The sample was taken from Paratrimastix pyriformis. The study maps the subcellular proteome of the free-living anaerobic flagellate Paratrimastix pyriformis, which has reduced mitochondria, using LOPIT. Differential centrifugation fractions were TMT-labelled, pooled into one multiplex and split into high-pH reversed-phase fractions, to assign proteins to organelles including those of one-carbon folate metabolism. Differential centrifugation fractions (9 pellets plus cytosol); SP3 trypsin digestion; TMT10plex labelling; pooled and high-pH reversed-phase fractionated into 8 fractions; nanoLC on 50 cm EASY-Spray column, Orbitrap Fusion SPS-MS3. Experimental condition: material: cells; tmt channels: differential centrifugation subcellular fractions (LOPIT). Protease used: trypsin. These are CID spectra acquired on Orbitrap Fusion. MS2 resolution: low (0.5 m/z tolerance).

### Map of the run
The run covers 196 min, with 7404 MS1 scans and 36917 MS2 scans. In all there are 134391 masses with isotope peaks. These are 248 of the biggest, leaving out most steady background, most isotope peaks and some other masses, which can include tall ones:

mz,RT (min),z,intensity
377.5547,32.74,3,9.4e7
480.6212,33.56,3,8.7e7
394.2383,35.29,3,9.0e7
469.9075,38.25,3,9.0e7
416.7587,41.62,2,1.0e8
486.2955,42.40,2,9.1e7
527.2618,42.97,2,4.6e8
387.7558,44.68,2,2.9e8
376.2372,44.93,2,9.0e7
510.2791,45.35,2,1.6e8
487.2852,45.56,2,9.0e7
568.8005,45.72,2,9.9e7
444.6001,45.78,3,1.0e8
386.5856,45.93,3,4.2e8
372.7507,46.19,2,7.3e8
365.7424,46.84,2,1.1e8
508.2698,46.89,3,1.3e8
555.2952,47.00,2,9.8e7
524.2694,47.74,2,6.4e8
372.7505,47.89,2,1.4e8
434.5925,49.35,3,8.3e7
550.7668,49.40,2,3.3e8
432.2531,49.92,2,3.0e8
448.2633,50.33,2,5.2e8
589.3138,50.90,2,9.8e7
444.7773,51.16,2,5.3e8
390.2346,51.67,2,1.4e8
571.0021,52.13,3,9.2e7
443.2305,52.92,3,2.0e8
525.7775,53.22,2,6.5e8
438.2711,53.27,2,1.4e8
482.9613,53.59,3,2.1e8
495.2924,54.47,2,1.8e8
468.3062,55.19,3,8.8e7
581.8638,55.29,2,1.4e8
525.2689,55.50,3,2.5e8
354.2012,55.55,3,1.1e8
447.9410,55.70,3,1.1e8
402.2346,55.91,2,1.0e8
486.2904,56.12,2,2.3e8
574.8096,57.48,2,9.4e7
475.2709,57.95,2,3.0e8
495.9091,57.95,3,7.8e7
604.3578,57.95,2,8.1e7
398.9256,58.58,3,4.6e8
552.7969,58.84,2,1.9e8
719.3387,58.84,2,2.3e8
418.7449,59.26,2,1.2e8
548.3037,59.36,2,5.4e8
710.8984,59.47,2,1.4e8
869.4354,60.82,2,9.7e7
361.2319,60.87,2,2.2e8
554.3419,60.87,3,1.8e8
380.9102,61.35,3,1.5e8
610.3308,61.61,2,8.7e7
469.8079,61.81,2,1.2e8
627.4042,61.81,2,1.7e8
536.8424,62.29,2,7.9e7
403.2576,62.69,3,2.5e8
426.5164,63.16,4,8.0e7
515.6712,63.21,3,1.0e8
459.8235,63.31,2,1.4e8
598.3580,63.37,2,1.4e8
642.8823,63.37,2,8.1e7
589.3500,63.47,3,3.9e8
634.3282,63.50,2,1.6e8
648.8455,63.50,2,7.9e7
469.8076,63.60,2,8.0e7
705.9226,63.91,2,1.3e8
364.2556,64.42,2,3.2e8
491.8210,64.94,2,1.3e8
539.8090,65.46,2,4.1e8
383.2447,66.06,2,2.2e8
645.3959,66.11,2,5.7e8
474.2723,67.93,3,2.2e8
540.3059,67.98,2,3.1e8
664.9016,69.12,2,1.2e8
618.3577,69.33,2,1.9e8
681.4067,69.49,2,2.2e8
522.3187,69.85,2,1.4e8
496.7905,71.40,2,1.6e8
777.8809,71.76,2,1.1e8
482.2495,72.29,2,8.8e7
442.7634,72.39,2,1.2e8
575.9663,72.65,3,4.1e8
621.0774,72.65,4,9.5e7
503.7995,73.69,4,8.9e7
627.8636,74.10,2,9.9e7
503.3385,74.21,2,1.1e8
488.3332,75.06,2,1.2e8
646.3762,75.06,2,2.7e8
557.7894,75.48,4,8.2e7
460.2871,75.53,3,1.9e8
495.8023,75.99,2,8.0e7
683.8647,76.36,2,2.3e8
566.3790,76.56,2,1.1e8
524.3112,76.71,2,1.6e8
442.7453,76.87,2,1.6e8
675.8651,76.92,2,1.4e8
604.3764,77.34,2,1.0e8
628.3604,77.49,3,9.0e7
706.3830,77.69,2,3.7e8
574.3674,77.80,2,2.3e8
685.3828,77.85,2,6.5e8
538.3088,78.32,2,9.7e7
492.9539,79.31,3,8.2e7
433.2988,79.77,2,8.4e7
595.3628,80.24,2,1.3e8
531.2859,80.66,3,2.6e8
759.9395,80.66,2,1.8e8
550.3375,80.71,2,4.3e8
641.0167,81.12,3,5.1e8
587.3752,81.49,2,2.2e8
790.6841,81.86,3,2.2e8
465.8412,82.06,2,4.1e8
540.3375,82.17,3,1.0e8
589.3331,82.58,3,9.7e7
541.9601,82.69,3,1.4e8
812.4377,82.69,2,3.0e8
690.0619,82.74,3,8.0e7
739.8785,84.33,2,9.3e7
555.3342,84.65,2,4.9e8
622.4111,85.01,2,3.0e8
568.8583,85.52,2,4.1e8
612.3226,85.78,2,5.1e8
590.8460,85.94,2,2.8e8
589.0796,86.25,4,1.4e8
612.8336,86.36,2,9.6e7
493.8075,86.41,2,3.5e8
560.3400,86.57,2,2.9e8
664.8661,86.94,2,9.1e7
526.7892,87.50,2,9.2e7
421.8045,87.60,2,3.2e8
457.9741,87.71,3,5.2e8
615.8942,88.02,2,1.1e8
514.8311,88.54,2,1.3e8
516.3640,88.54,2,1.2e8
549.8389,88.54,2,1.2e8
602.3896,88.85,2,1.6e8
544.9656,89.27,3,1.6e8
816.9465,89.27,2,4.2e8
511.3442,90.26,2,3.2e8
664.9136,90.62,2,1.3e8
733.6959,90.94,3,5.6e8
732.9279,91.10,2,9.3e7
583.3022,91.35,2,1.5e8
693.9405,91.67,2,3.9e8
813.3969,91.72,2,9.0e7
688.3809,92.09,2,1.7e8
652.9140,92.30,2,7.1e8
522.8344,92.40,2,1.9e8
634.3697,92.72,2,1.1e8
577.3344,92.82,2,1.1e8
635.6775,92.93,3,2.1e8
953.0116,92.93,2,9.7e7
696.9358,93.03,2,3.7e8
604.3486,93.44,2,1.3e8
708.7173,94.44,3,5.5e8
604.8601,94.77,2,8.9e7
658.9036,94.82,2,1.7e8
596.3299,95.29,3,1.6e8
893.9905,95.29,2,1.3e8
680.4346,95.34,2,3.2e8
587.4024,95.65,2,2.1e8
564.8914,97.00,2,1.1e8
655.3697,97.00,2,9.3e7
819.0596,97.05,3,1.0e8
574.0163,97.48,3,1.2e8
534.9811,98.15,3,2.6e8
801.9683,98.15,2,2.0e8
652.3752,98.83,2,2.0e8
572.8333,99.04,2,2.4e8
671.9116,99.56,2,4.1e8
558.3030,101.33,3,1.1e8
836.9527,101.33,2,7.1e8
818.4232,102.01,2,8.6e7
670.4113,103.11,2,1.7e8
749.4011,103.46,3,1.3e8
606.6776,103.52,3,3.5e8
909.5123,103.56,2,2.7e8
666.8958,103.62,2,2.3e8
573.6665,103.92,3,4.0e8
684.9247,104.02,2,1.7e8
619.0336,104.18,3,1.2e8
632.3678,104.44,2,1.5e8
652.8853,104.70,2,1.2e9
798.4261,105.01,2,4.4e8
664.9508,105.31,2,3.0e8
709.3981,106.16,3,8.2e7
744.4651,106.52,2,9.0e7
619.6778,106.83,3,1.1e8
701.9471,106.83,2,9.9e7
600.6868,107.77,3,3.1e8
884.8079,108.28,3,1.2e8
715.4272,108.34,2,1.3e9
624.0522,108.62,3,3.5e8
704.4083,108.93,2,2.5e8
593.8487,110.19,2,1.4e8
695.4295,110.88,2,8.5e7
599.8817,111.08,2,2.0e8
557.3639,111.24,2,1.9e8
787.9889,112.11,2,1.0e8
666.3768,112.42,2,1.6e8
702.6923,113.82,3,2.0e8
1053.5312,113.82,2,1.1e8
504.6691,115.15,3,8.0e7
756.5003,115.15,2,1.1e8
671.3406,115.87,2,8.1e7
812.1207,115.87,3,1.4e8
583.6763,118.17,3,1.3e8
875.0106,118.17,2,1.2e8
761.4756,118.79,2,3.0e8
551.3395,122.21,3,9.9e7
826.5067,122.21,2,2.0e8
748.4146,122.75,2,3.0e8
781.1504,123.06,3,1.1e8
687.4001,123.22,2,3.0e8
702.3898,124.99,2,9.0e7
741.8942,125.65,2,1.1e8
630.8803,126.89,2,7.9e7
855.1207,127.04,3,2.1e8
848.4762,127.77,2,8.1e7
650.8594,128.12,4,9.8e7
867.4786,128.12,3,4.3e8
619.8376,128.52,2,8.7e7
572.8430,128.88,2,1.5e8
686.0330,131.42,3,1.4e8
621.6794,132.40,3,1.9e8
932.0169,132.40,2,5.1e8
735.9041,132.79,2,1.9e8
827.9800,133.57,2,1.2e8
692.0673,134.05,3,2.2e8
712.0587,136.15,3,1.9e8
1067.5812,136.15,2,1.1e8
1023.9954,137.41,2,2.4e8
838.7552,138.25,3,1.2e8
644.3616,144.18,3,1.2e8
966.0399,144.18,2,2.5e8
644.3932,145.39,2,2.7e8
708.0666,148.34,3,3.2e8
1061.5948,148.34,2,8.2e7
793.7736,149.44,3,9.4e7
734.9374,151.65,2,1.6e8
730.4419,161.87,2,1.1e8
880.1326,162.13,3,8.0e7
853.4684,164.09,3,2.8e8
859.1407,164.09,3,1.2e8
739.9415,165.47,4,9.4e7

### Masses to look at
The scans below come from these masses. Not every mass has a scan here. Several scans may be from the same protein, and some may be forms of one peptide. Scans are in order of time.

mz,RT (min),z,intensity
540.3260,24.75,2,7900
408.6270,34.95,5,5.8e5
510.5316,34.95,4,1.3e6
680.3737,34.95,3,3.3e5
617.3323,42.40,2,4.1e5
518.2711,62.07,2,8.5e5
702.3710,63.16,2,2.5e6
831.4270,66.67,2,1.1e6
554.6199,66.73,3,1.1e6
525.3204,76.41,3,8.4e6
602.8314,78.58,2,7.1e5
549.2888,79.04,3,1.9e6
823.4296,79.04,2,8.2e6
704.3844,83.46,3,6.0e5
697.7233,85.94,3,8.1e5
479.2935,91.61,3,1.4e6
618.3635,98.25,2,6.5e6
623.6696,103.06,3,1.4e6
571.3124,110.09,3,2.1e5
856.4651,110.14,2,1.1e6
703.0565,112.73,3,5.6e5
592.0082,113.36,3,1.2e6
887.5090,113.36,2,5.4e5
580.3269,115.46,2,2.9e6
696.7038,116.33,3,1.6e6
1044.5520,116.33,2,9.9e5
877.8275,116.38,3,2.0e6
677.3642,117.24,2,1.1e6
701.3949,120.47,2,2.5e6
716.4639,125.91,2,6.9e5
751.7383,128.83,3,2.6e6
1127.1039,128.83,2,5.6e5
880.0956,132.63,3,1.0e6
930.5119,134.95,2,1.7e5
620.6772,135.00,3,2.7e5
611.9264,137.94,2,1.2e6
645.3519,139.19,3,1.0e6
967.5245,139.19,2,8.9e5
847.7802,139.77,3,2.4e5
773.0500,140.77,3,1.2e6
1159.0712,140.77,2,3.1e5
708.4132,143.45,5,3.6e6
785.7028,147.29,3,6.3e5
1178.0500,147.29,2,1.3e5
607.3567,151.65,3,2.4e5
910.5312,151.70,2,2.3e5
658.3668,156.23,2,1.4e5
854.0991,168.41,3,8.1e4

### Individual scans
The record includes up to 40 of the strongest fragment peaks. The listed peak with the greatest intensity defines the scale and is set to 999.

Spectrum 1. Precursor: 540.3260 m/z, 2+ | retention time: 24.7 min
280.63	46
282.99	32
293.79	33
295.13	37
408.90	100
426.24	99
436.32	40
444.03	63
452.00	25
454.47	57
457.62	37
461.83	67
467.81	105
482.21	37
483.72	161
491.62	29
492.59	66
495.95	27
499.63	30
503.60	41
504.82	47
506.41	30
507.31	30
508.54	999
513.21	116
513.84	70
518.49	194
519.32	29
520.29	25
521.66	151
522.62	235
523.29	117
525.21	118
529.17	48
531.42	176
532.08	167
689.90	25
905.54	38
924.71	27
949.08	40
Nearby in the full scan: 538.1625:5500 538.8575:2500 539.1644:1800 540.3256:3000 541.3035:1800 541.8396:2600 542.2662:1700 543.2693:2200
Fragment matches: -
What it could be: not identified

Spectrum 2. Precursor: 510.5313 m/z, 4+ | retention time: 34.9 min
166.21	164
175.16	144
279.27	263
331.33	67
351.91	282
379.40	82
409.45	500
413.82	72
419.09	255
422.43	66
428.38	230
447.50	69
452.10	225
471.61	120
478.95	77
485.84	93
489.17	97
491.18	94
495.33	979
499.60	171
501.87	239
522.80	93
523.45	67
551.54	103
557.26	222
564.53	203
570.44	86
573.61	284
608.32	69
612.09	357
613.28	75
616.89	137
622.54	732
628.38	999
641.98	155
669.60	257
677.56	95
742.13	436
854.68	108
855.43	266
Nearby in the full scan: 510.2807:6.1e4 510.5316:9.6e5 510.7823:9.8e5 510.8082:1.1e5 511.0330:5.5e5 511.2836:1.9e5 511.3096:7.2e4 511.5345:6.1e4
Fragment matches: 175.16 y1; 331.33 y2; 166.21 y2^2; 557.26 y4; 279.27 y4^2; 379.40 y6^2; 612.09 y10^2; 669.60 y11^2; 351.91 b2^2; 409.45 b3^2; 522.80 b5^2; 573.61 b6^2; 641.98 b7^2; 428.38 b7^3; 677.56 b8^2; 452.10 b8^3; 742.13 b9^2; 495.33 b9^3; 855.43 b11^2; 570.44 b11^3; 622.54 b12^3; 564.53 b6-H2O^2 or b11-H2O^3
What it could be:
- [TMT6plex]-K[TMT6plex]DDVQTHAEPERR (0.99)
From: UNC93-like protein MFSD11 (PAPYR_659, A0ABQ8UU54)

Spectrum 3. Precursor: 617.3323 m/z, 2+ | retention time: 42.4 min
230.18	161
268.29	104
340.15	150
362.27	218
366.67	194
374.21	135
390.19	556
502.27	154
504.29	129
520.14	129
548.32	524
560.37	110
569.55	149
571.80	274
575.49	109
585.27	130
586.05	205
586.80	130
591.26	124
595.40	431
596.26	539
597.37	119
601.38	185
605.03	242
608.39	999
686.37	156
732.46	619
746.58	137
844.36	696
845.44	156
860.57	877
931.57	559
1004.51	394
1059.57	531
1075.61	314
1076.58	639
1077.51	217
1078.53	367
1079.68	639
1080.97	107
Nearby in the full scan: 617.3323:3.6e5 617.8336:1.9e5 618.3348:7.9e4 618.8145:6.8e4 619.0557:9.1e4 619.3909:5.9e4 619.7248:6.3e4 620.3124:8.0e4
Fragment matches: 374.21 y3; 502.27 y4; 686.37 y6; 844.36 y8; 390.19 b1; 548.32 b3; 732.46 b5; 860.57 b6; 931.57 b7; 1059.57 b8; 601.38 b4-H2O; 362.27 a1; 608.39 prec-H2O^2; 845.44 y8+i
What it could be:
- [TMT6plex]-C[Carbamidomethyl]GTALQAQR (0.99)
From: Uncharacterized protein (PAPYR_2894, A0ABQ8UNC2)

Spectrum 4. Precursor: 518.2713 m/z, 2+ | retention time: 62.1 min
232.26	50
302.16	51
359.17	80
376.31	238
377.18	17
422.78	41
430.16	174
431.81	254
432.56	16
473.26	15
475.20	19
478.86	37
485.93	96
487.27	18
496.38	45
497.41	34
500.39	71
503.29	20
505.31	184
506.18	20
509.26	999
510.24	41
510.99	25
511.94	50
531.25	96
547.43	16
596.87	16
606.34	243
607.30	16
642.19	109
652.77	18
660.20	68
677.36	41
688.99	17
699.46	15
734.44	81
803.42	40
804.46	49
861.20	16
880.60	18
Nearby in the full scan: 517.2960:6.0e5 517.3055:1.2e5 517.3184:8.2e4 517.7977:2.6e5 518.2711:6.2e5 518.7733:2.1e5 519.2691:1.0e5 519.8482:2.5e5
Fragment matches: 376.31 y1; 505.31 y2; 606.34 y3; 677.36 y4; 734.44 y5; 431.81 y6^2; 302.16 b2; 359.17 b3; 430.16 b4; 531.25 b5; 660.20 b6; 422.78 y6-H2O^2; 642.19 b6-H2O; 503.29 a5; 509.26 prec-H2O^2; 377.18 y1+i; 506.18 y2+i; 607.30 y3+i
What it could be:
- [Acetyl]-MQGATEK[TMT6plex] (0.99)
From: peptidyl-tRNA hydrolase (PAPYR_108, A0ABQ8UUW1)

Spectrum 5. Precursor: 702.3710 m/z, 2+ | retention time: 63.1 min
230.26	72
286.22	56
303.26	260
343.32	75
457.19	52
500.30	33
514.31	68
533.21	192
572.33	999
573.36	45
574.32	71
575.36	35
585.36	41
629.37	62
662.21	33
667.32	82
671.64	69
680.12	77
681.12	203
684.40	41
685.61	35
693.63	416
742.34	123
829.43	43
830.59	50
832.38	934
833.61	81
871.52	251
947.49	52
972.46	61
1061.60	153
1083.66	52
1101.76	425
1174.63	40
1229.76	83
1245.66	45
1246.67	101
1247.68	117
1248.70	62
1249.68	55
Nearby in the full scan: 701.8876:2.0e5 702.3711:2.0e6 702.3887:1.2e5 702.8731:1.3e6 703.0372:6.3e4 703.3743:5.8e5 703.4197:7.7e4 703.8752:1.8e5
Fragment matches: 303.26 y2; 533.21 y4; 662.21 y5; 832.38 y7; 947.49 y8; 1061.60 y9; 343.32 b1; 457.19 b2; 572.33 b3; 629.37 b4; 742.34 b5; 871.52 b6; 972.46 b7; 1101.76 b8; 1229.76 b9; 286.22 y2-NH3; 1083.66 b8-H2O; 693.63 prec-H2O^2; 573.36 b3+i
What it could be:
- [TMT6plex]-LNDGIETEQR (0.99)
From: IQ calmodulin-binding motif protein (PAPYR_9653, A0ABQ8U7X8)

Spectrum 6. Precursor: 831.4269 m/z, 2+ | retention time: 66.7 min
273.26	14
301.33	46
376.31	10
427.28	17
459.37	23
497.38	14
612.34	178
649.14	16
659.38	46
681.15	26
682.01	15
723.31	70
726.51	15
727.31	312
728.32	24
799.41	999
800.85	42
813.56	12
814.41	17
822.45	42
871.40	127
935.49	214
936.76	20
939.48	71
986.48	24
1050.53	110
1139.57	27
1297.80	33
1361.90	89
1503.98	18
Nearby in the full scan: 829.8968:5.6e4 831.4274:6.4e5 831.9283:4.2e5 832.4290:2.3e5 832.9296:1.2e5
Fragment matches: 376.31 y1; 723.31 y4; 935.49 y6; 1050.53 y7; 1361.90 y10; 681.15 y10^2; 301.33 b1; 497.38 b3; 612.34 b4; 727.31 b5; 939.48 b7; 1139.57 b9; 459.37 y6-H2O^2; 273.26 a1; 822.45 prec-H2O^2; 728.32 b5+i
What it could be:
- [TMT6plex]-APVDDPDAEM[Oxidation]K[TMT6plex] (0.99)
From: peptidyl-tRNA hydrolase (PAPYR_108, A0ABQ8UUW1)

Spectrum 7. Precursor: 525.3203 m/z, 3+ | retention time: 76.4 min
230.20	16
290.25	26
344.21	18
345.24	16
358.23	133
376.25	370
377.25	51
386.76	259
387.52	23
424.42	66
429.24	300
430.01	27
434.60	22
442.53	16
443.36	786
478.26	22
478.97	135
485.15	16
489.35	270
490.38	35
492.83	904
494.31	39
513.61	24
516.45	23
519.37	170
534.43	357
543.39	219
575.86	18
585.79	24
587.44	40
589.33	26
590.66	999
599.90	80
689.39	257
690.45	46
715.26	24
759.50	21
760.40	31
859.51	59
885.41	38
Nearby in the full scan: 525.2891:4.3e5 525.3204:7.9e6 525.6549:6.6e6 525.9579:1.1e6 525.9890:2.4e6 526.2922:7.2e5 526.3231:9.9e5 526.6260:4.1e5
Fragment matches: 376.25 y1; 489.35 y2; 689.39 y4; 859.51 y6; 494.31 y7^2; 587.44 b3; 715.26 b4; 386.76 b5^2; 885.41 b6; 443.36 b6^2; 492.83 b7^2; 543.39 b8^2; 599.90 b9^2; 534.43 b8-H2O^2; 358.23 b4^2 or y1-H2O; 590.66 y3 or b9-H2O^2; 519.37 prec-H2O^3; 377.25 y1+i; 490.38 y2+i; 690.45 y4+i
What it could be:
- [TMT6plex]-GHYQGLVTLK[TMT6plex] (0.99)
From: Phospholipid transfer protein (PAPYR_11687, A0ABQ8U8S9)

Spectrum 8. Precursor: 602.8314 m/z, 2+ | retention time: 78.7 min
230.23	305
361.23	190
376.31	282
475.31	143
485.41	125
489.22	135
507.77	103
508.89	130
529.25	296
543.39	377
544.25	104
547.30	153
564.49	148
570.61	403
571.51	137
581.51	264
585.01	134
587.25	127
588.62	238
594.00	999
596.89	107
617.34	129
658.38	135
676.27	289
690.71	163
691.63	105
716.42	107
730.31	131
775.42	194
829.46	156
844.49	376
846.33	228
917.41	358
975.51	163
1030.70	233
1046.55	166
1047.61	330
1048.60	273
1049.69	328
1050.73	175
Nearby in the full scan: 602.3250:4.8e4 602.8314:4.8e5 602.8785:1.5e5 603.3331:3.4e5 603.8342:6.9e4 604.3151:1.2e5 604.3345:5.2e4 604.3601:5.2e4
Fragment matches: 658.38 y6; 844.49 y8; 361.23 b1; 547.30 b3; 676.27 b4; 775.42 b5; 846.33 b6; 917.41 b7; 1030.70 b8; 529.25 b3-H2O or y5; 594.00 prec-H2O^2
What it could be:
- [TMT6plex]-MGEEVAALR (0.99)
From: IQ calmodulin-binding motif protein (PAPYR_9653, A0ABQ8U7X8)

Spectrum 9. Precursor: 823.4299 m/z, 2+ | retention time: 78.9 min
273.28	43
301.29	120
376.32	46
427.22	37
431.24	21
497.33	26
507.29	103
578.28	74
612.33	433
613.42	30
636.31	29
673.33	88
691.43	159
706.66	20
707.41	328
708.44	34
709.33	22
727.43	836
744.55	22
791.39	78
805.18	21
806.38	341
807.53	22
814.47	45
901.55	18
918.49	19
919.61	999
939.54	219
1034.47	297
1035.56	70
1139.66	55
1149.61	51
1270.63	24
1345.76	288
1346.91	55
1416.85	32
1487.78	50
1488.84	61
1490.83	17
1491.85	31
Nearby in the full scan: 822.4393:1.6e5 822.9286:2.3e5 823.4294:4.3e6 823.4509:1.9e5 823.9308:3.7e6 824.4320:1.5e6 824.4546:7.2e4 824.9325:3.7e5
Compared with scan 6, the neutral mass is about 15.99 Da lighter. The peaks in common include that scan's b1, b3, b4, b5, b7, b9 and y1. Moved by the same mass, divided by the ion's charge: scan 6's y4 to 707.41, y6 to 919.61, y7 to 1034.47, y10 to 1345.76, y10^2 to 673.33.
Fragment matches: 376.32 y1; 507.29 y2; 636.31 y3; 707.41 y4; 919.61 y6; 1034.47 y7; 1149.61 y8; 1345.76 y10; 673.33 y10^2; 301.29 b1; 497.33 b3; 612.33 b4; 727.43 b5; 939.54 b7; 1139.66 b9; 1270.63 b10; 901.55 y6-H2O; 273.28 a1; 814.47 prec-H2O^2; 613.42 b4+i; 708.44 y4+i; 1035.56 y7+i; 1346.91 y10+i
What it could be:
- [TMT6plex]-APVDDPDAEMK[TMT6plex] (0.99)
From: peptidyl-tRNA hydrolase (PAPYR_108, A0ABQ8UUW1)

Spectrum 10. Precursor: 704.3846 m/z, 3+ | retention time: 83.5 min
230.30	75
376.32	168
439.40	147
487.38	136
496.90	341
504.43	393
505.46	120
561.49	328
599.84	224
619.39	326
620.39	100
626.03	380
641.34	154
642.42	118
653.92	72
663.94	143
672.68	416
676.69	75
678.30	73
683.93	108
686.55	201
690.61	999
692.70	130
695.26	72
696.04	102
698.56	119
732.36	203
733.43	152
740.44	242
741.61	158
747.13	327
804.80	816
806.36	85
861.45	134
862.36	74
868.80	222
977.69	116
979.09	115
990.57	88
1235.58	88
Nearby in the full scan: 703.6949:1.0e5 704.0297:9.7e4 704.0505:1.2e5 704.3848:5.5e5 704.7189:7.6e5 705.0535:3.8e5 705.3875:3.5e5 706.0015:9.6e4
Fragment matches: 376.32 y1; 504.43 y2; 619.39 y3; 732.36 y4; 861.45 y5; 990.57 y6; 686.55 y9^2; 641.34 b4; 740.44 b5; 439.40 b6^2; 496.90 b7^2; 561.49 b8^2; 626.03 b9^2; 690.61 b10^2; 747.13 b11^2; 804.80 b12^2; 868.80 b13^2; 678.30 y9-NH3^2; 698.56 prec-H2O^3; 505.46 y2+i; 620.39 y3+i; 862.36 y5+i
What it could be:
- [TMT6plex]-IAVQVHDEEELDQK[TMT6plex] (0.99)
From: peptidyl-tRNA hydrolase (PAPYR_108, A0ABQ8UUW1)

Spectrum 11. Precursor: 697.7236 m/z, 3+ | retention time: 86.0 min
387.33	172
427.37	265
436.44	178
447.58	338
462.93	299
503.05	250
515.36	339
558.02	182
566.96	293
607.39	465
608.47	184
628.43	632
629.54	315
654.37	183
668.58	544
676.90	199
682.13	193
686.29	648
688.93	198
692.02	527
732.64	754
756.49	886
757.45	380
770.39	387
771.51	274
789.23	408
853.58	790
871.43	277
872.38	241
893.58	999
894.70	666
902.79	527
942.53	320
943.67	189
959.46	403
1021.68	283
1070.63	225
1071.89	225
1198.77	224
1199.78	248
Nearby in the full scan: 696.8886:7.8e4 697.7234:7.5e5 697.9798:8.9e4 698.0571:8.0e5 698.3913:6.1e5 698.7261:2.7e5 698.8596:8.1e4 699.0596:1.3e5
Fragment matches: 387.33 y3; 515.36 y4; 628.43 y5; 756.49 y6; 893.58 y7; 447.58 y7^2; 1021.68 y8; 607.39 b3; 770.39 b4; 871.43 b5; 436.44 b5^2; 942.53 b6; 1070.63 b7; 1198.77 b8; 668.58 b9^2; 732.64 b10^2; 789.23 b11^2; 902.79 b13^2; 959.46 b14^2; 692.02 prec-H2O^3; 608.47 b3+i; 629.54 y5+i; 757.45 y6+i; 894.70 y7+i; 943.67 b6+i
What it could be:
- [TMT6plex]-TYLYTAQQHQLQVIR (0.99)
From: Uncharacterized protein (PAPYR_9373, A0ABQ8U8I2)

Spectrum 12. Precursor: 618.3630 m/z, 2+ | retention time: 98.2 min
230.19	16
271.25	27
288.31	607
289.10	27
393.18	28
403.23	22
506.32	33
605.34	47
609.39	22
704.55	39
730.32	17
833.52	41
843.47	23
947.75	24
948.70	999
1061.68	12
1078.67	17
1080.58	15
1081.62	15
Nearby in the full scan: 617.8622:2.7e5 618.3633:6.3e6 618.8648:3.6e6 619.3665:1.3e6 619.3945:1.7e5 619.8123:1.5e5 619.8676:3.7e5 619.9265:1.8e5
Fragment matches: 288.31 y2; 403.23 y3; 843.47 y7; 393.18 b1; 506.32 b2; 605.34 b3; 704.55 b4; 833.52 b5; 948.70 b6; 1061.68 b7; 271.25 y2-NH3; 609.39 prec-H2O^2
What it could be:
- [TMT6plex]-YIVVEDIR (0.99)
From: Uncharacterized protein (PAPYR_9373, A0ABQ8U8I2)

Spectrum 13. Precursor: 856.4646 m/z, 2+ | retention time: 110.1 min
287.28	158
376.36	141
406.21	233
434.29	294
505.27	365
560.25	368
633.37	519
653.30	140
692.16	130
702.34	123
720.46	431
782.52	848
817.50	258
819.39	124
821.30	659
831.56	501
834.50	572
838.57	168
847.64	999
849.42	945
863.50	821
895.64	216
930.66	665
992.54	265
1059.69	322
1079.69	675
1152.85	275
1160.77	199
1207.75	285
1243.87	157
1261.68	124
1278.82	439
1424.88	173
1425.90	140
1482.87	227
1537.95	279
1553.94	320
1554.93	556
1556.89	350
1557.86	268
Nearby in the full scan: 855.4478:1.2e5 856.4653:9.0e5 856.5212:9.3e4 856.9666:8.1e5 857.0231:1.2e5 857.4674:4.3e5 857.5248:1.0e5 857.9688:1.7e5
Fragment matches: 653.30 y5; 863.50 y7; 992.54 y8; 1079.69 y9; 1207.75 y10; 1278.82 y11; 287.28 b1; 434.29 b2; 505.27 b3; 633.37 b4; 720.46 b5; 849.42 b6; 1059.69 b8; 1160.77 b9; 1261.68 b10; 1424.88 b11; 1537.95 b12; 702.34 b5-H2O; 831.56 b6-H2O; 1243.87 b10-H2O; 406.21 a2; 847.64 prec-H2O^2
What it could be:
- [TMT6plex]-GFAQSEPLTTYLR (0.99)
From: Heat shock 70 kDa protein (PAPYR_5840, A0ABQ8UL59)

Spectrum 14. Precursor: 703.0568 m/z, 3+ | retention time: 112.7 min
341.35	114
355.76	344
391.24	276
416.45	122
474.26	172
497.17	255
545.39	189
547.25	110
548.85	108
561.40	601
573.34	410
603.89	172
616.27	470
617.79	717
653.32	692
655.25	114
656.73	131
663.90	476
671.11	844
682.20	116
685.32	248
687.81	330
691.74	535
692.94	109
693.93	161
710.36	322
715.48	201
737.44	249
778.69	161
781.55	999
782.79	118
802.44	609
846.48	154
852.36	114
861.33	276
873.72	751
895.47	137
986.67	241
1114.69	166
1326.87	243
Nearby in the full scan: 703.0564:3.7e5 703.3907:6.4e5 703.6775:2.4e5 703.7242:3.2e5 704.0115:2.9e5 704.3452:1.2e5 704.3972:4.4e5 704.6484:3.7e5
Fragment matches: 416.45 y4; 545.39 y5; 616.27 y6; 715.48 y7; 802.44 y8; 873.72 y9; 986.67 y10; 1114.69 y11; 1326.87 y13; 663.90 y13^2; 474.26 b2; 573.34 b3; 710.36 b4; 355.76 b4^2; 781.55 b5; 391.24 b5^2; 561.40 b8^2; 617.79 b9^2; 653.32 b10^2; 846.48 b14^2; 548.85 y11-H2O^2; 737.44 b12-H2O^2
What it could be:
- [TMT6plex]-MLVHAPDQLASVAEVAAR (0.99)
From: Transcription elongation factor S-II (PAPYR_1271, A0ABQ8UU87)

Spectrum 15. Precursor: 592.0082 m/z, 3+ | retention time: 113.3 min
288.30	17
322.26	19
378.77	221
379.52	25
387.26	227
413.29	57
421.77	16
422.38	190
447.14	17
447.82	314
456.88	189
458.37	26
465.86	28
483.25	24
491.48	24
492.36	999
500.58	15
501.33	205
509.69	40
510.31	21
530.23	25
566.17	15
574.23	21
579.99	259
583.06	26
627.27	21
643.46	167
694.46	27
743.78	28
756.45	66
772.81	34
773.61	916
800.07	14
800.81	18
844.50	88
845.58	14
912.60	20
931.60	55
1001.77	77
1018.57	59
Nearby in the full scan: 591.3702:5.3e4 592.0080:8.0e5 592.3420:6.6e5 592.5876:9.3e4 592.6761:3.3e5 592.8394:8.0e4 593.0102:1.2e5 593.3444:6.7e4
Fragment matches: 288.30 y2; 387.26 y3; 458.37 y4; 773.61 y7; 844.50 y8; 931.60 y9; 1018.57 y10; 509.69 y10^2; 530.23 b4; 643.46 b5; 465.86 b8^2; 1001.77 b9; 694.46 b13^2; 912.60 b8-H2O; 456.88 b8-H2O^2; 492.36 b9-H2O^2; 422.38 b7^2 or y8^2; 845.58 y8+i
What it could be:
- [TMT6plex]-TAGALISSAPSMAVIR (0.99)
From: Carbohydrate kinase family protein (PAPYR_4994, A0ABQ8UK58)

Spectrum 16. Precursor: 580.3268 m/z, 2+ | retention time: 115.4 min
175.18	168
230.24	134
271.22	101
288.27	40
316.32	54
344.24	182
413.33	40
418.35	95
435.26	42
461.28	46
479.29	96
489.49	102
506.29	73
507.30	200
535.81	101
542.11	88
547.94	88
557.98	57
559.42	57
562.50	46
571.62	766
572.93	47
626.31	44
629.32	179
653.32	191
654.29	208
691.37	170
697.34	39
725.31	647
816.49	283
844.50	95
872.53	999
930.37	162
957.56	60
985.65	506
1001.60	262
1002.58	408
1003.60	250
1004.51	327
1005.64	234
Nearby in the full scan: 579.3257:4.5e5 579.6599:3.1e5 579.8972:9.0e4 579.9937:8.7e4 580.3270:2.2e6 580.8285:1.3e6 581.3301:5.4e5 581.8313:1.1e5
Fragment matches: 175.18 y1; 288.27 y2; 435.26 y3; 506.29 y4; 653.32 y5; 816.49 y6; 344.24 b1; 507.30 b2; 654.29 b3; 725.31 b4; 872.53 b5; 985.65 b6; 271.22 y2-NH3; 418.35 y3-NH3; 316.32 a1; 479.29 a2; 626.31 a3; 697.34 a4; 844.50 a5; 957.56 a6; 571.62 prec-H2O^2
What it could be:
- [TMT6plex]-NYFAFLR (0.99)
From: Heat shock 70 kDa protein (PAPYR_5840, A0ABQ8UL59)

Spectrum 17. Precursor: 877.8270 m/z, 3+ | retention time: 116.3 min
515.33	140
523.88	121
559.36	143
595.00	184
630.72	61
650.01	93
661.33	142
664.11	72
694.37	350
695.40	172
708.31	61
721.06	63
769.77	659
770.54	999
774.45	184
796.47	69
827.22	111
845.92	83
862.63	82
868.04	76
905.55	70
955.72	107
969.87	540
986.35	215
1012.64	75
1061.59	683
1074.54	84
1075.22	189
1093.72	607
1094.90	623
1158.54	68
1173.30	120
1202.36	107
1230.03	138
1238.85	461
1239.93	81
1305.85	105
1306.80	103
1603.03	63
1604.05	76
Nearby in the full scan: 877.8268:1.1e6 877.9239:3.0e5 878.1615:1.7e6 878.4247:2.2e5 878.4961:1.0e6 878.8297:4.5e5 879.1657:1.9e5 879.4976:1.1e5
Fragment matches: 694.37 y6; 1093.72 y11; 1305.85 y13; 1603.03 y16; 986.35 y19^2; 1158.54 y22^2; 661.33 b4; 774.45 b5; 664.11 b10^2; 769.77 b12^2; 827.22 b14^2; 969.87 b17^2; 1074.54 b19^2; 862.63 y8-H2O; 1012.64 b7-NH3; 515.33 b3-NH3 or b7^2; 695.40 y6+i; 1306.80 y13+i; 1604.05 y16+i
What it could be:
- [TMT6plex]-SQSELVRPSLPDGGVGEPLPVLR (0.90)
From: Heat shock 70 kDa protein (PAPYR_5840, A0ABQ8UL59)

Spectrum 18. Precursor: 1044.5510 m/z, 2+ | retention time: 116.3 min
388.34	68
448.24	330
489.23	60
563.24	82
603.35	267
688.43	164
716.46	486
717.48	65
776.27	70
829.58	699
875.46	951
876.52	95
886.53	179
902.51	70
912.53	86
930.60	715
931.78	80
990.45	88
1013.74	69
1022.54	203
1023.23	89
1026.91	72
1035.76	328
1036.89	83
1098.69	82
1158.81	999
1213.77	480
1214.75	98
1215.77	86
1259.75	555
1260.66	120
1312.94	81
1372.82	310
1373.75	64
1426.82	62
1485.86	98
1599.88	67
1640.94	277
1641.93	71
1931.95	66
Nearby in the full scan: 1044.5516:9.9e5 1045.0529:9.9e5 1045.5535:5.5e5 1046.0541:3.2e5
Fragment matches: 448.24 y3; 563.24 y4; 776.27 y6; 875.46 y7; 990.45 y8; 1158.81 y10; 1259.75 y11; 1372.82 y12; 1485.86 y13; 1599.88 y14; 388.34 b2; 489.23 b3; 603.35 b4; 716.46 b5; 829.58 b6; 930.60 b7; 1098.69 b9; 1213.77 b10; 1312.94 b11; 1426.82 b12; 1640.94 b14; 912.53 b7-H2O; 688.43 a5; 902.51 a7; 1035.76 prec-H2O^2; 717.48 b5+i; 876.52 y7+i; 931.78 b7+i; 1214.75 b10+i; 1260.66 y11+i; 1373.75 y12+i; 1641.93 b14+i
What it could be:
- [TMT6plex]-GTTNLLTPADVNVDIC[Carbamidomethyl]R (0.99)
From: Carbohydrate kinase family protein (PAPYR_4994, A0ABQ8UK58)

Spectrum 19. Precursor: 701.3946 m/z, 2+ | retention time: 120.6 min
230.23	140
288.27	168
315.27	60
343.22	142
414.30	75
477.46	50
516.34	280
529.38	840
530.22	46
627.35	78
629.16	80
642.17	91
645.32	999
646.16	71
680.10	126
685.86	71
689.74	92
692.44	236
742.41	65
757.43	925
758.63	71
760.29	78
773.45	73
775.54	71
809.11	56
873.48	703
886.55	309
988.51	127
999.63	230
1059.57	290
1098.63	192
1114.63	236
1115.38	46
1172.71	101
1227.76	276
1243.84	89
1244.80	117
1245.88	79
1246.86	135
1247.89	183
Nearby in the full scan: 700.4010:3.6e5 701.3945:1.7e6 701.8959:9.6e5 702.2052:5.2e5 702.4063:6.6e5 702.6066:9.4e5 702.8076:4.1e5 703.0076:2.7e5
Fragment matches: 516.34 y4; 645.32 y5; 760.29 y6; 873.48 y7; 988.51 y8; 1059.57 y9; 343.22 b1; 414.30 b2; 529.38 b3; 757.43 b5; 886.55 b6; 999.63 b7; 1098.63 b8; 1227.76 b9; 627.35 y5-H2O; 742.41 y6-H2O; 315.27 a1; 692.44 prec-H2O^2; 646.16 y5+i; 758.63 b5+i
What it could be:
- [TMT6plex]-LADIDELVER (0.99)
From: Uncharacterized protein (PAPYR_9373, A0ABQ8U8I2)

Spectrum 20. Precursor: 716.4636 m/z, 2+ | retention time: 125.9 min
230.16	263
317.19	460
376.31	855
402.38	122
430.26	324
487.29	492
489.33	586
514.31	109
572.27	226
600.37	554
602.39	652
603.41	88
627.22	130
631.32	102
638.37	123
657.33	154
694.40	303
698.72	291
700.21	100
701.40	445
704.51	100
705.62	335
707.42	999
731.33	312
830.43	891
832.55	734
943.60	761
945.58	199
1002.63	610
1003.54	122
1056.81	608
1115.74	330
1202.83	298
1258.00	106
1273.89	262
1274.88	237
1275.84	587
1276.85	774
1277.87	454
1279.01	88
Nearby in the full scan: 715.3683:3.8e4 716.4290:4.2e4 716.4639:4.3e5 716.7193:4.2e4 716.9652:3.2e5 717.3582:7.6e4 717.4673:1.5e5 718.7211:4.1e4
Fragment matches: 376.31 y1; 489.33 y2; 602.39 y3; 731.33 y4; 832.55 y5; 945.58 y6; 1002.63 y7; 1115.74 y8; 317.19 b1; 430.26 b2; 487.29 b3; 600.37 b4; 701.40 b5; 830.43 b6; 943.60 b7; 402.38 a2; 707.42 prec-H2O^2; 603.41 y3+i; 1003.54 y7+i
What it could be:
- [TMT6plex]-SLGLTELLK[TMT6plex] (0.99)
From: Histone-lysine N-methyltransferase SETD7 (PAPYR_1260, A0ABQ8USH6)

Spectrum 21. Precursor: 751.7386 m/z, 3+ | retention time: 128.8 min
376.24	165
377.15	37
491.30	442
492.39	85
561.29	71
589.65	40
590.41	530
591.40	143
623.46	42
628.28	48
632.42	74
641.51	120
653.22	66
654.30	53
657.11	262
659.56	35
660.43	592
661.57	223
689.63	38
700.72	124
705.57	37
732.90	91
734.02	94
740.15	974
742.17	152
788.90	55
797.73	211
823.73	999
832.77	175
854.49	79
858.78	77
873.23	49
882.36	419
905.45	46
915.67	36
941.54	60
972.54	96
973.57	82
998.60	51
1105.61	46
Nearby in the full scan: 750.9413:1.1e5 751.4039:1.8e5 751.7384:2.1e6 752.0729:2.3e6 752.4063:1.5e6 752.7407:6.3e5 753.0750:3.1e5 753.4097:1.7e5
Fragment matches: 376.24 y1; 491.30 y2; 590.41 y3; 854.49 y5; 941.54 y6; 998.60 y7; 641.51 y9^2; 797.73 y13^2; 561.29 b3; 660.43 b4; 915.67 b7; 972.54 b8; 628.28 b10^2; 657.11 b11^2; 700.72 b12^2; 832.77 b14^2; 882.36 b15^2; 742.17 b13-H2O^2; 823.73 b14-H2O^2; 377.15 y1+i; 492.39 y2+i; 591.40 y3+i; 661.57 b4+i
What it could be:
- [TMT6plex]-SLMVPTGGPWGSTYVDK[TMT6plex] (0.99)
From: Heat shock 70 kDa protein (PAPYR_5840, A0ABQ8UL59)

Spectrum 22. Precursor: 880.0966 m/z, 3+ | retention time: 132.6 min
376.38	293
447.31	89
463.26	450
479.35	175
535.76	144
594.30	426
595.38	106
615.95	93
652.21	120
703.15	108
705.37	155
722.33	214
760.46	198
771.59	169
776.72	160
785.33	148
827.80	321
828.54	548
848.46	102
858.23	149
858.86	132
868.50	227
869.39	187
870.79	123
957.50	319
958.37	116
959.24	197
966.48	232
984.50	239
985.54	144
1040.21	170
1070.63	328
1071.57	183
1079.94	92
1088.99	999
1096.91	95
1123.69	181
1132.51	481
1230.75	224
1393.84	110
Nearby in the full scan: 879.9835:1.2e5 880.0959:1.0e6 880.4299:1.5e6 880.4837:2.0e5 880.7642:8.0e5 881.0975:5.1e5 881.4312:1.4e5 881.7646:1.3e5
Fragment matches: 376.38 y1; 463.26 y2; 594.30 y3; 722.33 y4; 984.50 y6; 785.33 y10^2; 858.23 b6; 957.50 b7; 479.35 b7^2; 1070.63 b8; 1230.75 b9; 615.95 b9^2; 1393.84 b10; 827.80 b12^2; 959.24 b14^2; 966.48 y6-H2O; 595.38 y3+i; 958.37 b7+i; 985.54 y6+i; 1071.57 b8+i
What it could be:
- [TMT6plex]-DQAGQEVLC[Carbamidomethyl]YNFDFQMSK[TMT6plex] (0.99)
From: Phospholipid transfer protein (PAPYR_11687, A0ABQ8U8S9)

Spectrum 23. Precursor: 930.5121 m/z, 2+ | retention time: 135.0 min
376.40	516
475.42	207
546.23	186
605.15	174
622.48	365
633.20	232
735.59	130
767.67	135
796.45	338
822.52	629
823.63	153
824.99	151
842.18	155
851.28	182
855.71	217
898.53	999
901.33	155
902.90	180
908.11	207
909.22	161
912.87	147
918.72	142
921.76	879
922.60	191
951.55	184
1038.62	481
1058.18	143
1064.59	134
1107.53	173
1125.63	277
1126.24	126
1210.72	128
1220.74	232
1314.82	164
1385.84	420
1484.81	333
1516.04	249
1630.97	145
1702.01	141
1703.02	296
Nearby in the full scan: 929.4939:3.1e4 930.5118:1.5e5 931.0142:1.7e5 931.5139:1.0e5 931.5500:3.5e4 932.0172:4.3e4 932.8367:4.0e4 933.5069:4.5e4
Fragment matches: 376.40 y1; 475.42 y2; 622.48 y3; 735.59 y4; 822.52 y5; 951.55 y6; 1064.59 y7; 1314.82 y9; 1516.04 y11; 546.23 b3; 633.20 b4; 796.45 b5; 1038.62 b7; 1125.63 b8; 1385.84 b10; 1484.81 b11; 1107.53 b8-H2O; 1220.74 b9-H2O; 1210.72 y8-NH3 or a9; 921.76 prec-H2O^2; 823.63 y5+i
What it could be:
- [TMT6plex]-DSNSYLESLFVK[TMT6plex] (0.99)
From: Member of the kelch motif protein family (PAPYR_4017, A0ABQ8UT72)

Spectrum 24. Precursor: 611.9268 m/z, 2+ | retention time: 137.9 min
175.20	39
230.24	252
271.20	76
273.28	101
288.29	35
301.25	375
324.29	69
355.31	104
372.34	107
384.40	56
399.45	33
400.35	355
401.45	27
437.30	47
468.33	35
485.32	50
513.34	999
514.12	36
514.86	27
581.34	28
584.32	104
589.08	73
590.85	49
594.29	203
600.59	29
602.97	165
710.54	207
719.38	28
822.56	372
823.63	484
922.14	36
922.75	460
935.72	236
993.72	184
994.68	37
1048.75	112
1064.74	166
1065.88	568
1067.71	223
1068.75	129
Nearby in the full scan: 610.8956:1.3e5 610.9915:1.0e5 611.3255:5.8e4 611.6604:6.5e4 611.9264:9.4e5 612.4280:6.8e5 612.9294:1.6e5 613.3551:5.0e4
Fragment matches: 175.20 y1; 288.29 y2; 710.54 y6; 823.63 y7; 922.75 y8; 301.25 b1; 400.35 b2; 513.34 b3; 822.56 b6; 935.72 b7; 1048.75 b8; 271.20 y2-NH3; 384.40 y3-NH3; 273.28 a1; 372.34 a2; 485.32 a3; 602.97 prec-H2O^2
What it could be:
- [TMT6plex]-AVLVPLLLR (0.99)
From: Uncharacterized protein (PAPYR_2431, A0ABQ8UTG7)

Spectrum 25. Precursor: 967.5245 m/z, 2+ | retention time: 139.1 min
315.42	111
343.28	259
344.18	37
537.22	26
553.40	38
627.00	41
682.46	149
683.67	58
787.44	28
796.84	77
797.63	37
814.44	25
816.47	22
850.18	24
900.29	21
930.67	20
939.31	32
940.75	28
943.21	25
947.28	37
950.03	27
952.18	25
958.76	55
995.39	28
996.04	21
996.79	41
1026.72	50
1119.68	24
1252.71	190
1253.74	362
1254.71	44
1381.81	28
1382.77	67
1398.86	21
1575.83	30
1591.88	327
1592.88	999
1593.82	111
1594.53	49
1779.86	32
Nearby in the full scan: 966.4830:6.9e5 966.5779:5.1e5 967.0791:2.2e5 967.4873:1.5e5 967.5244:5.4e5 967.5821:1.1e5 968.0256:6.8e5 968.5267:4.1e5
Fragment matches: 537.22 y4; 1252.71 y10; 627.00 y10^2; 1381.81 y11; 1591.88 y13; 343.28 b1; 553.40 b3; 682.46 b4; 787.44 y13-H2O^2; 1119.68 b8-H2O; 315.42 a1; 958.76 prec-H2O^2
What it could be:
- [TMT6plex]-IPIEPC[Carbamidomethyl]PTFITFNR (0.90)
From: Ribosomal RNA-processing protein 42 (PAPYR_3831, A0ABQ8URE8)

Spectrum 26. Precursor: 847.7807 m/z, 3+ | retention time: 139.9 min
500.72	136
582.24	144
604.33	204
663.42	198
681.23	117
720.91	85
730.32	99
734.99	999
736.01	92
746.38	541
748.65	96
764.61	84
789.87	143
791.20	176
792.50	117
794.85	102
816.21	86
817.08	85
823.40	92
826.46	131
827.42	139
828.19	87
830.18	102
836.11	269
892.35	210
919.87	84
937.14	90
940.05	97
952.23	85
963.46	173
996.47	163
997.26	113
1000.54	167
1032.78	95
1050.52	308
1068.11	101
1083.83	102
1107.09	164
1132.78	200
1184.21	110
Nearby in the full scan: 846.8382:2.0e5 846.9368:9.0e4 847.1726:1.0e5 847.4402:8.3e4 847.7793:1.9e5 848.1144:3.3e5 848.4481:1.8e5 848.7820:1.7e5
Fragment matches: 663.42 y5; 963.46 y8; 1050.52 y9; 604.33 b3; 1000.54 b7; 746.38 b11^2; 789.87 b12^2; 940.05 b15^2; 996.47 b16^2; 1184.21 b19^2; 582.24 y10^2 or b8^2; 892.35 y7 or y15^2
What it could be:
- [TMT6plex]-QFVGPEIYSQLSATQLM[Oxidation]DLR (0.90)
From: Heat shock 70 kDa protein (PAPYR_5840, A0ABQ8UL59)

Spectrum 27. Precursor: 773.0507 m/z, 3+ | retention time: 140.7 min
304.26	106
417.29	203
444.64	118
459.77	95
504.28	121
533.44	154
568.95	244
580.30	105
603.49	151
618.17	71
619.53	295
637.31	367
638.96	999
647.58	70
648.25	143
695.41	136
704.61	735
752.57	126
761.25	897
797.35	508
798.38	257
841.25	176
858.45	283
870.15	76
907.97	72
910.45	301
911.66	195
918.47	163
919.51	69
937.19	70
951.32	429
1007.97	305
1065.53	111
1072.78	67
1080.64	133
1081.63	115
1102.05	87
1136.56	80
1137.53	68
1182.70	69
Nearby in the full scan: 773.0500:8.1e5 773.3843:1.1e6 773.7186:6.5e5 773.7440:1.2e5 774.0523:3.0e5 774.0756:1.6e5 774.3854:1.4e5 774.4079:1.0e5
Fragment matches: 304.26 y2; 417.29 y3; 580.30 y4; 637.31 y5; 797.35 y6; 910.45 y7; 1080.64 y9; 918.47 b8; 459.77 b8^2; 1065.53 b9; 533.44 b9^2; 1136.56 b10; 568.95 b10^2; 619.53 b11^2; 648.25 b12^2; 704.61 b13^2; 761.25 b14^2; 841.25 b15^2; 951.32 b17^2; 1007.97 b18^2; 638.96 b12-H2O^2; 695.41 b13-H2O^2; 798.38 y6+i; 919.51 b8+i; 1081.63 y9+i; 1137.53 b10+i
What it could be:
- [TMT6plex]-DTTGAGDAFATGLIC[Carbamidomethyl]GYLER (0.99)
From: Carbohydrate kinase family protein (PAPYR_4994, A0ABQ8UK58)

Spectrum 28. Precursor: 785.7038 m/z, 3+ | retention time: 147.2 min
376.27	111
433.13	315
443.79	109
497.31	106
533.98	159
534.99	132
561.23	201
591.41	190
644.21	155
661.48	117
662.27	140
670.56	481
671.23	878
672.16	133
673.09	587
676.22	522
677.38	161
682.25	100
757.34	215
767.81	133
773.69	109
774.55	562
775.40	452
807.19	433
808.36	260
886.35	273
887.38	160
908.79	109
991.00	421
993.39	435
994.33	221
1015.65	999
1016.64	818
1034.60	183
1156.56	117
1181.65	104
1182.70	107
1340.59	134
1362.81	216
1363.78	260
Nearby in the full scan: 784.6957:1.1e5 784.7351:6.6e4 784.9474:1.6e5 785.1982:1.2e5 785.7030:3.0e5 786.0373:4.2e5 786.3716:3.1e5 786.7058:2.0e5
Fragment matches: 376.27 y3; 433.13 y4; 561.23 y5; 676.22 y6; 807.19 y7; 993.39 y8; 497.31 y8^2; 1156.56 y9; 1340.59 y11; 671.23 y11^2; 644.21 b3; 757.34 b4; 886.35 b5; 443.79 b5^2; 1015.65 b6; 1362.81 b9; 682.25 b9^2; 774.55 b10^2; 591.41 b8-H2O^2; 673.09 b9-H2O^2; 677.38 y6+i; 808.36 y7+i; 887.38 b5+i; 994.33 y8+i; 1016.64 b6+i
What it could be:
- [TMT6plex]-WLDIEEPSYWMDQGSNR (0.99)
From: Glycoside hydrolase family 25 protein (PAPYR_7846, A0ABQ8UC13)

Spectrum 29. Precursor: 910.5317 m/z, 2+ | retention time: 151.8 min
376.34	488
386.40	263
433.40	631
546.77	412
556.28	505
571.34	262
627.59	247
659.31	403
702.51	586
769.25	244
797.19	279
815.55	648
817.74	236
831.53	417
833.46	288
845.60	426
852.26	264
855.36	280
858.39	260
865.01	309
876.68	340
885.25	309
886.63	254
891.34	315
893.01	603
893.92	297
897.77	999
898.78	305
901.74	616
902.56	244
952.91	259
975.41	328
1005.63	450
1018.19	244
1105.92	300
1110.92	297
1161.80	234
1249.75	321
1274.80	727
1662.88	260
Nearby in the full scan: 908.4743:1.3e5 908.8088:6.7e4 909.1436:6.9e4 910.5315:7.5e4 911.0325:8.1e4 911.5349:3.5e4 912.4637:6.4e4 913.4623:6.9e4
Fragment matches: 376.34 y1; 433.40 y2; 845.60 y6; 1005.63 y7; 1249.75 y9; 386.40 b2; 571.34 b4; 702.51 b5; 815.55 b6; 975.41 b7; 1161.80 b9; 1274.80 b10; 901.74 prec-H2O^2
What it could be:
- [TMT6plex]-GVANMIC[Carbamidomethyl]SVLLGK[TMT6plex] (0.99)
From: UNC93-like protein MFSD11 (PAPYR_659, A0ABQ8UU54)

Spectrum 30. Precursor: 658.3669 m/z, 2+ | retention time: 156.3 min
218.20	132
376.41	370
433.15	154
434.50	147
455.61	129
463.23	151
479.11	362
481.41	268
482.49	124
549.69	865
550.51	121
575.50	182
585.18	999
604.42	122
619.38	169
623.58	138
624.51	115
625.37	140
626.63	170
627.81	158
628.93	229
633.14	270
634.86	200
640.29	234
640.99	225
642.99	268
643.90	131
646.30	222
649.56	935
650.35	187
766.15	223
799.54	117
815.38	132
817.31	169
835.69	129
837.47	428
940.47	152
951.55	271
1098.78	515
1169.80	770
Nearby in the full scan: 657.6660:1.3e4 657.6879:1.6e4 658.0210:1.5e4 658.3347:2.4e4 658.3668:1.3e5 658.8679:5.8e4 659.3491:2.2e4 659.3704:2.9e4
Fragment matches: 218.20 y2; 479.11 y5; 837.47 b5; 951.55 b7; 1098.78 b8; 1169.80 b9; 646.30 y7-NH3; 625.37 a3; 649.56 prec-H2O^2
What it could be:
- [TMT6plex]-YIFLAGGFAQ (0.99)
From: Heat shock 70 kDa protein (PAPYR_5840, A0ABQ8UL59)

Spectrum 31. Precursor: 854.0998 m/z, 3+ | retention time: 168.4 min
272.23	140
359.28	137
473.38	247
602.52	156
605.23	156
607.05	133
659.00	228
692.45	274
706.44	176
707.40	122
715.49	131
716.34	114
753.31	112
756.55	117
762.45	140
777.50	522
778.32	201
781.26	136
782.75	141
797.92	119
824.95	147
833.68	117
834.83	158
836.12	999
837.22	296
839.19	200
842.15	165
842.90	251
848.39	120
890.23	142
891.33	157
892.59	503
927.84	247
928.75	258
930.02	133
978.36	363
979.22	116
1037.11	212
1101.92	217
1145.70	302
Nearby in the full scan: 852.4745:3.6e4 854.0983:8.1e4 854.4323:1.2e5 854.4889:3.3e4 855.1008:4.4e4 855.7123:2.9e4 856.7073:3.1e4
Fragment matches: 272.23 y2; 359.28 y3; 605.23 y5; 706.44 y6; 777.50 y7; 890.23 y8; 659.00 b10^2; 836.12 b13^2; 892.59 b14^2; 978.36 b16^2; 1101.92 b18^2; 848.39 prec-H2O^3; 778.32 y7+i
What it could be:
- [TMT6plex]-C[Carbamidomethyl]LGPC[Carbamidomethyl]GEEALLQLLATDMSPR (0.90)
From: Uncharacterized protein (PAPYR_2431, A0ABQ8UTG7)

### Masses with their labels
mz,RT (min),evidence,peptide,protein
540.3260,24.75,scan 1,unlabelled,-
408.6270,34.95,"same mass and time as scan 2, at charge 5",[TMT6plex]-K[TMT6plex]DDVQTHAEPERR,UNC93-like protein MFSD11 (A0ABQ8UU54)
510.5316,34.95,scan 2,[TMT6plex]-K[TMT6plex]DDVQTHAEPERR,UNC93-like protein MFSD11 (A0ABQ8UU54)
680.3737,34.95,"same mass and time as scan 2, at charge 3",[TMT6plex]-K[TMT6plex]DDVQTHAEPERR,UNC93-like protein MFSD11 (A0ABQ8UU54)
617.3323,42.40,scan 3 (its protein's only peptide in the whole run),[TMT6plex]-C[Carbamidomethyl]GTALQAQR,Uncharacterized protein (A0ABQ8UNC2) (rests on one peptide)
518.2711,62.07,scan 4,[Acetyl]-MQGATEK[TMT6plex],peptidyl-tRNA hydrolase (A0ABQ8UUW1)
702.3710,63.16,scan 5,[TMT6plex]-LNDGIETEQR,IQ calmodulin-binding motif protein (A0ABQ8U7X8)
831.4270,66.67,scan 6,[TMT6plex]-APVDDPDAEM[Oxidation]K[TMT6plex],peptidyl-tRNA hydrolase (A0ABQ8UUW1)
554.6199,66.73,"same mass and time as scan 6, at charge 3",[TMT6plex]-APVDDPDAEM[Oxidation]K[TMT6plex],peptidyl-tRNA hydrolase (A0ABQ8UUW1)
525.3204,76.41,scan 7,[TMT6plex]-GHYQGLVTLK[TMT6plex],Phospholipid transfer protein (A0ABQ8U8S9)
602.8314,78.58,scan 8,[TMT6plex]-MGEEVAALR,IQ calmodulin-binding motif protein (A0ABQ8U7X8)
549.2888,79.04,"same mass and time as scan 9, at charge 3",[TMT6plex]-APVDDPDAEMK[TMT6plex],peptidyl-tRNA hydrolase (A0ABQ8UUW1)
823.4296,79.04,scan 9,[TMT6plex]-APVDDPDAEMK[TMT6plex],peptidyl-tRNA hydrolase (A0ABQ8UUW1)
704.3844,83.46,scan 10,[TMT6plex]-IAVQVHDEEELDQK[TMT6plex],peptidyl-tRNA hydrolase (A0ABQ8UUW1)
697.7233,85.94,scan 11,[TMT6plex]-TYLYTAQQHQLQVIR,Uncharacterized protein (A0ABQ8U8I2)
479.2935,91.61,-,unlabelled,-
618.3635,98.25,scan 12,[TMT6plex]-YIVVEDIR,Uncharacterized protein (A0ABQ8U8I2)
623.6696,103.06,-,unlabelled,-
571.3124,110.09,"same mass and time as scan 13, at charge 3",[TMT6plex]-GFAQSEPLTTYLR,Heat shock 70 kDa protein (A0ABQ8UL59)
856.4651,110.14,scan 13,[TMT6plex]-GFAQSEPLTTYLR,Heat shock 70 kDa protein (A0ABQ8UL59)
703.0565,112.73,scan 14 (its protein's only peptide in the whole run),[TMT6plex]-MLVHAPDQLASVAEVAAR,Transcription elongation factor S-II (A0ABQ8UU87) (rests on one peptide)
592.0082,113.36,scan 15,[TMT6plex]-TAGALISSAPSMAVIR,Carbohydrate kinase family protein (A0ABQ8UK58)
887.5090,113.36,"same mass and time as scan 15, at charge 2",[TMT6plex]-TAGALISSAPSMAVIR,Carbohydrate kinase family protein (A0ABQ8UK58)
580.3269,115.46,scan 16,[TMT6plex]-NYFAFLR,Heat shock 70 kDa protein (A0ABQ8UL59)
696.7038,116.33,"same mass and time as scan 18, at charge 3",[TMT6plex]-GTTNLLTPADVNVDIC[Carbamidomethyl]R,Carbohydrate kinase family protein (A0ABQ8UK58)
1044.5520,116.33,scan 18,[TMT6plex]-GTTNLLTPADVNVDIC[Carbamidomethyl]R,Carbohydrate kinase family protein (A0ABQ8UK58)
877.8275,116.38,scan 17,[TMT6plex]-SQSELVRPSLPDGGVGEPLPVLR,Heat shock 70 kDa protein (A0ABQ8UL59)
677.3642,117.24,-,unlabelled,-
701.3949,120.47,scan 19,[TMT6plex]-LADIDELVER,Uncharacterized protein (A0ABQ8U8I2)
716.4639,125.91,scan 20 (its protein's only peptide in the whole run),[TMT6plex]-SLGLTELLK[TMT6plex],Histone-lysine N-methyltransferase SETD7 (A0ABQ8USH6) (rests on one peptide)
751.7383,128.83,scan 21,[TMT6plex]-SLMVPTGGPWGSTYVDK[TMT6plex],Heat shock 70 kDa protein (A0ABQ8UL59)
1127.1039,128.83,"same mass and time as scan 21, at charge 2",[TMT6plex]-SLMVPTGGPWGSTYVDK[TMT6plex],Heat shock 70 kDa protein (A0ABQ8UL59)
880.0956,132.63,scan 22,[TMT6plex]-DQAGQEVLC[Carbamidomethyl]YNFDFQMSK[TMT6plex],Phospholipid transfer protein (A0ABQ8U8S9)
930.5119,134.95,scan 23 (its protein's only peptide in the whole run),[TMT6plex]-DSNSYLESLFVK[TMT6plex],Member of the kelch motif protein family (A0ABQ8UT72) (rests on one peptide)
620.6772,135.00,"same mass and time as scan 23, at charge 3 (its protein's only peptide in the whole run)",[TMT6plex]-DSNSYLESLFVK[TMT6plex],Member of the kelch motif protein family (A0ABQ8UT72) (rests on one peptide)
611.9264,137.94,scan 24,[TMT6plex]-AVLVPLLLR,Uncharacterized protein (A0ABQ8UTG7)
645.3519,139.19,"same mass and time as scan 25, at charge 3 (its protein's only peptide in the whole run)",[TMT6plex]-IPIEPC[Carbamidomethyl]PTFITFNR,Ribosomal RNA-processing protein 42 (A0ABQ8URE8) (rests on one peptide)
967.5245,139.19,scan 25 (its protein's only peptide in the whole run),[TMT6plex]-IPIEPC[Carbamidomethyl]PTFITFNR,Ribosomal RNA-processing protein 42 (A0ABQ8URE8) (rests on one peptide)
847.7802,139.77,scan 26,[TMT6plex]-QFVGPEIYSQLSATQLM[Oxidation]DLR,Heat shock 70 kDa protein (A0ABQ8UL59)
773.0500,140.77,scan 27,[TMT6plex]-DTTGAGDAFATGLIC[Carbamidomethyl]GYLER,Carbohydrate kinase family protein (A0ABQ8UK58)
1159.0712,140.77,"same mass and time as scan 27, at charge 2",[TMT6plex]-DTTGAGDAFATGLIC[Carbamidomethyl]GYLER,Carbohydrate kinase family protein (A0ABQ8UK58)
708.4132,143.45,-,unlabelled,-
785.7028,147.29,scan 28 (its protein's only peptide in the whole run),[TMT6plex]-WLDIEEPSYWMDQGSNR,Glycoside hydrolase family 25 protein (A0ABQ8UC13) (rests on one peptide)
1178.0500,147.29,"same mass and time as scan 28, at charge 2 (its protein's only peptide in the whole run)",[TMT6plex]-WLDIEEPSYWMDQGSNR,Glycoside hydrolase family 25 protein (A0ABQ8UC13) (rests on one peptide)
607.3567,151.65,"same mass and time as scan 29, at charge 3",[TMT6plex]-GVANMIC[Carbamidomethyl]SVLLGK[TMT6plex],UNC93-like protein MFSD11 (A0ABQ8UU54)
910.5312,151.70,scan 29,[TMT6plex]-GVANMIC[Carbamidomethyl]SVLLGK[TMT6plex],UNC93-like protein MFSD11 (A0ABQ8UU54)
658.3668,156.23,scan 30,[TMT6plex]-YIFLAGGFAQ,Heat shock 70 kDa protein (A0ABQ8UL59)
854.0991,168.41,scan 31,[TMT6plex]-C[Carbamidomethyl]LGPC[Carbamidomethyl]GEEALLQLLATDMSPR,Uncharacterized protein (A0ABQ8UTG7)

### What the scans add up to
- Scans 2 and 29: 2 peptides of UNC93-like protein MFSD11 (PAPYR_659, A0ABQ8UU54). These scans cover residues 201-213 and 274-286 of its 456 residues.
- Scans 4, 6, 9 and 10: 3 peptides of peptidyl-tRNA hydrolase (PAPYR_108, A0ABQ8UUW1). These scans cover residues 1-7, 57-67 and 117-130 of its 180 residues.
- Scans 5 and 8: 2 peptides of IQ calmodulin-binding motif protein (PAPYR_9653, A0ABQ8U7X8). These scans cover residues 164-173 and 186-194 of its 258 residues.
- Scans 7 and 22: 2 peptides of Phospholipid transfer protein (PAPYR_11687, A0ABQ8U8S9). These scans cover residues 120-147 of its 147 residues.
- Scans 11, 12 and 19: 3 peptides of Uncharacterized protein (PAPYR_9373, A0ABQ8U8I2). These scans cover residues 161-175, 330-339 and 358-365 of its 371 residues.
- Scans 13, 16, 17, 21, 26 and 30: 6 peptides of Heat shock 70 kDa protein (PAPYR_5840, A0ABQ8UL59). These scans cover residues 100-122, 243-286 and 399-417 of its 593 residues.
- Scans 15, 18 and 27: 3 peptides of Carbohydrate kinase family protein (PAPYR_4994, A0ABQ8UK58). These scans cover residues 134-150, 178-193 and 269-288 of its 351 residues.
- Scans 24 and 31: 2 peptides of Uncharacterized protein (PAPYR_2431, A0ABQ8UTG7). These scans cover residues 297-305 and 366-386 of its 754 residues.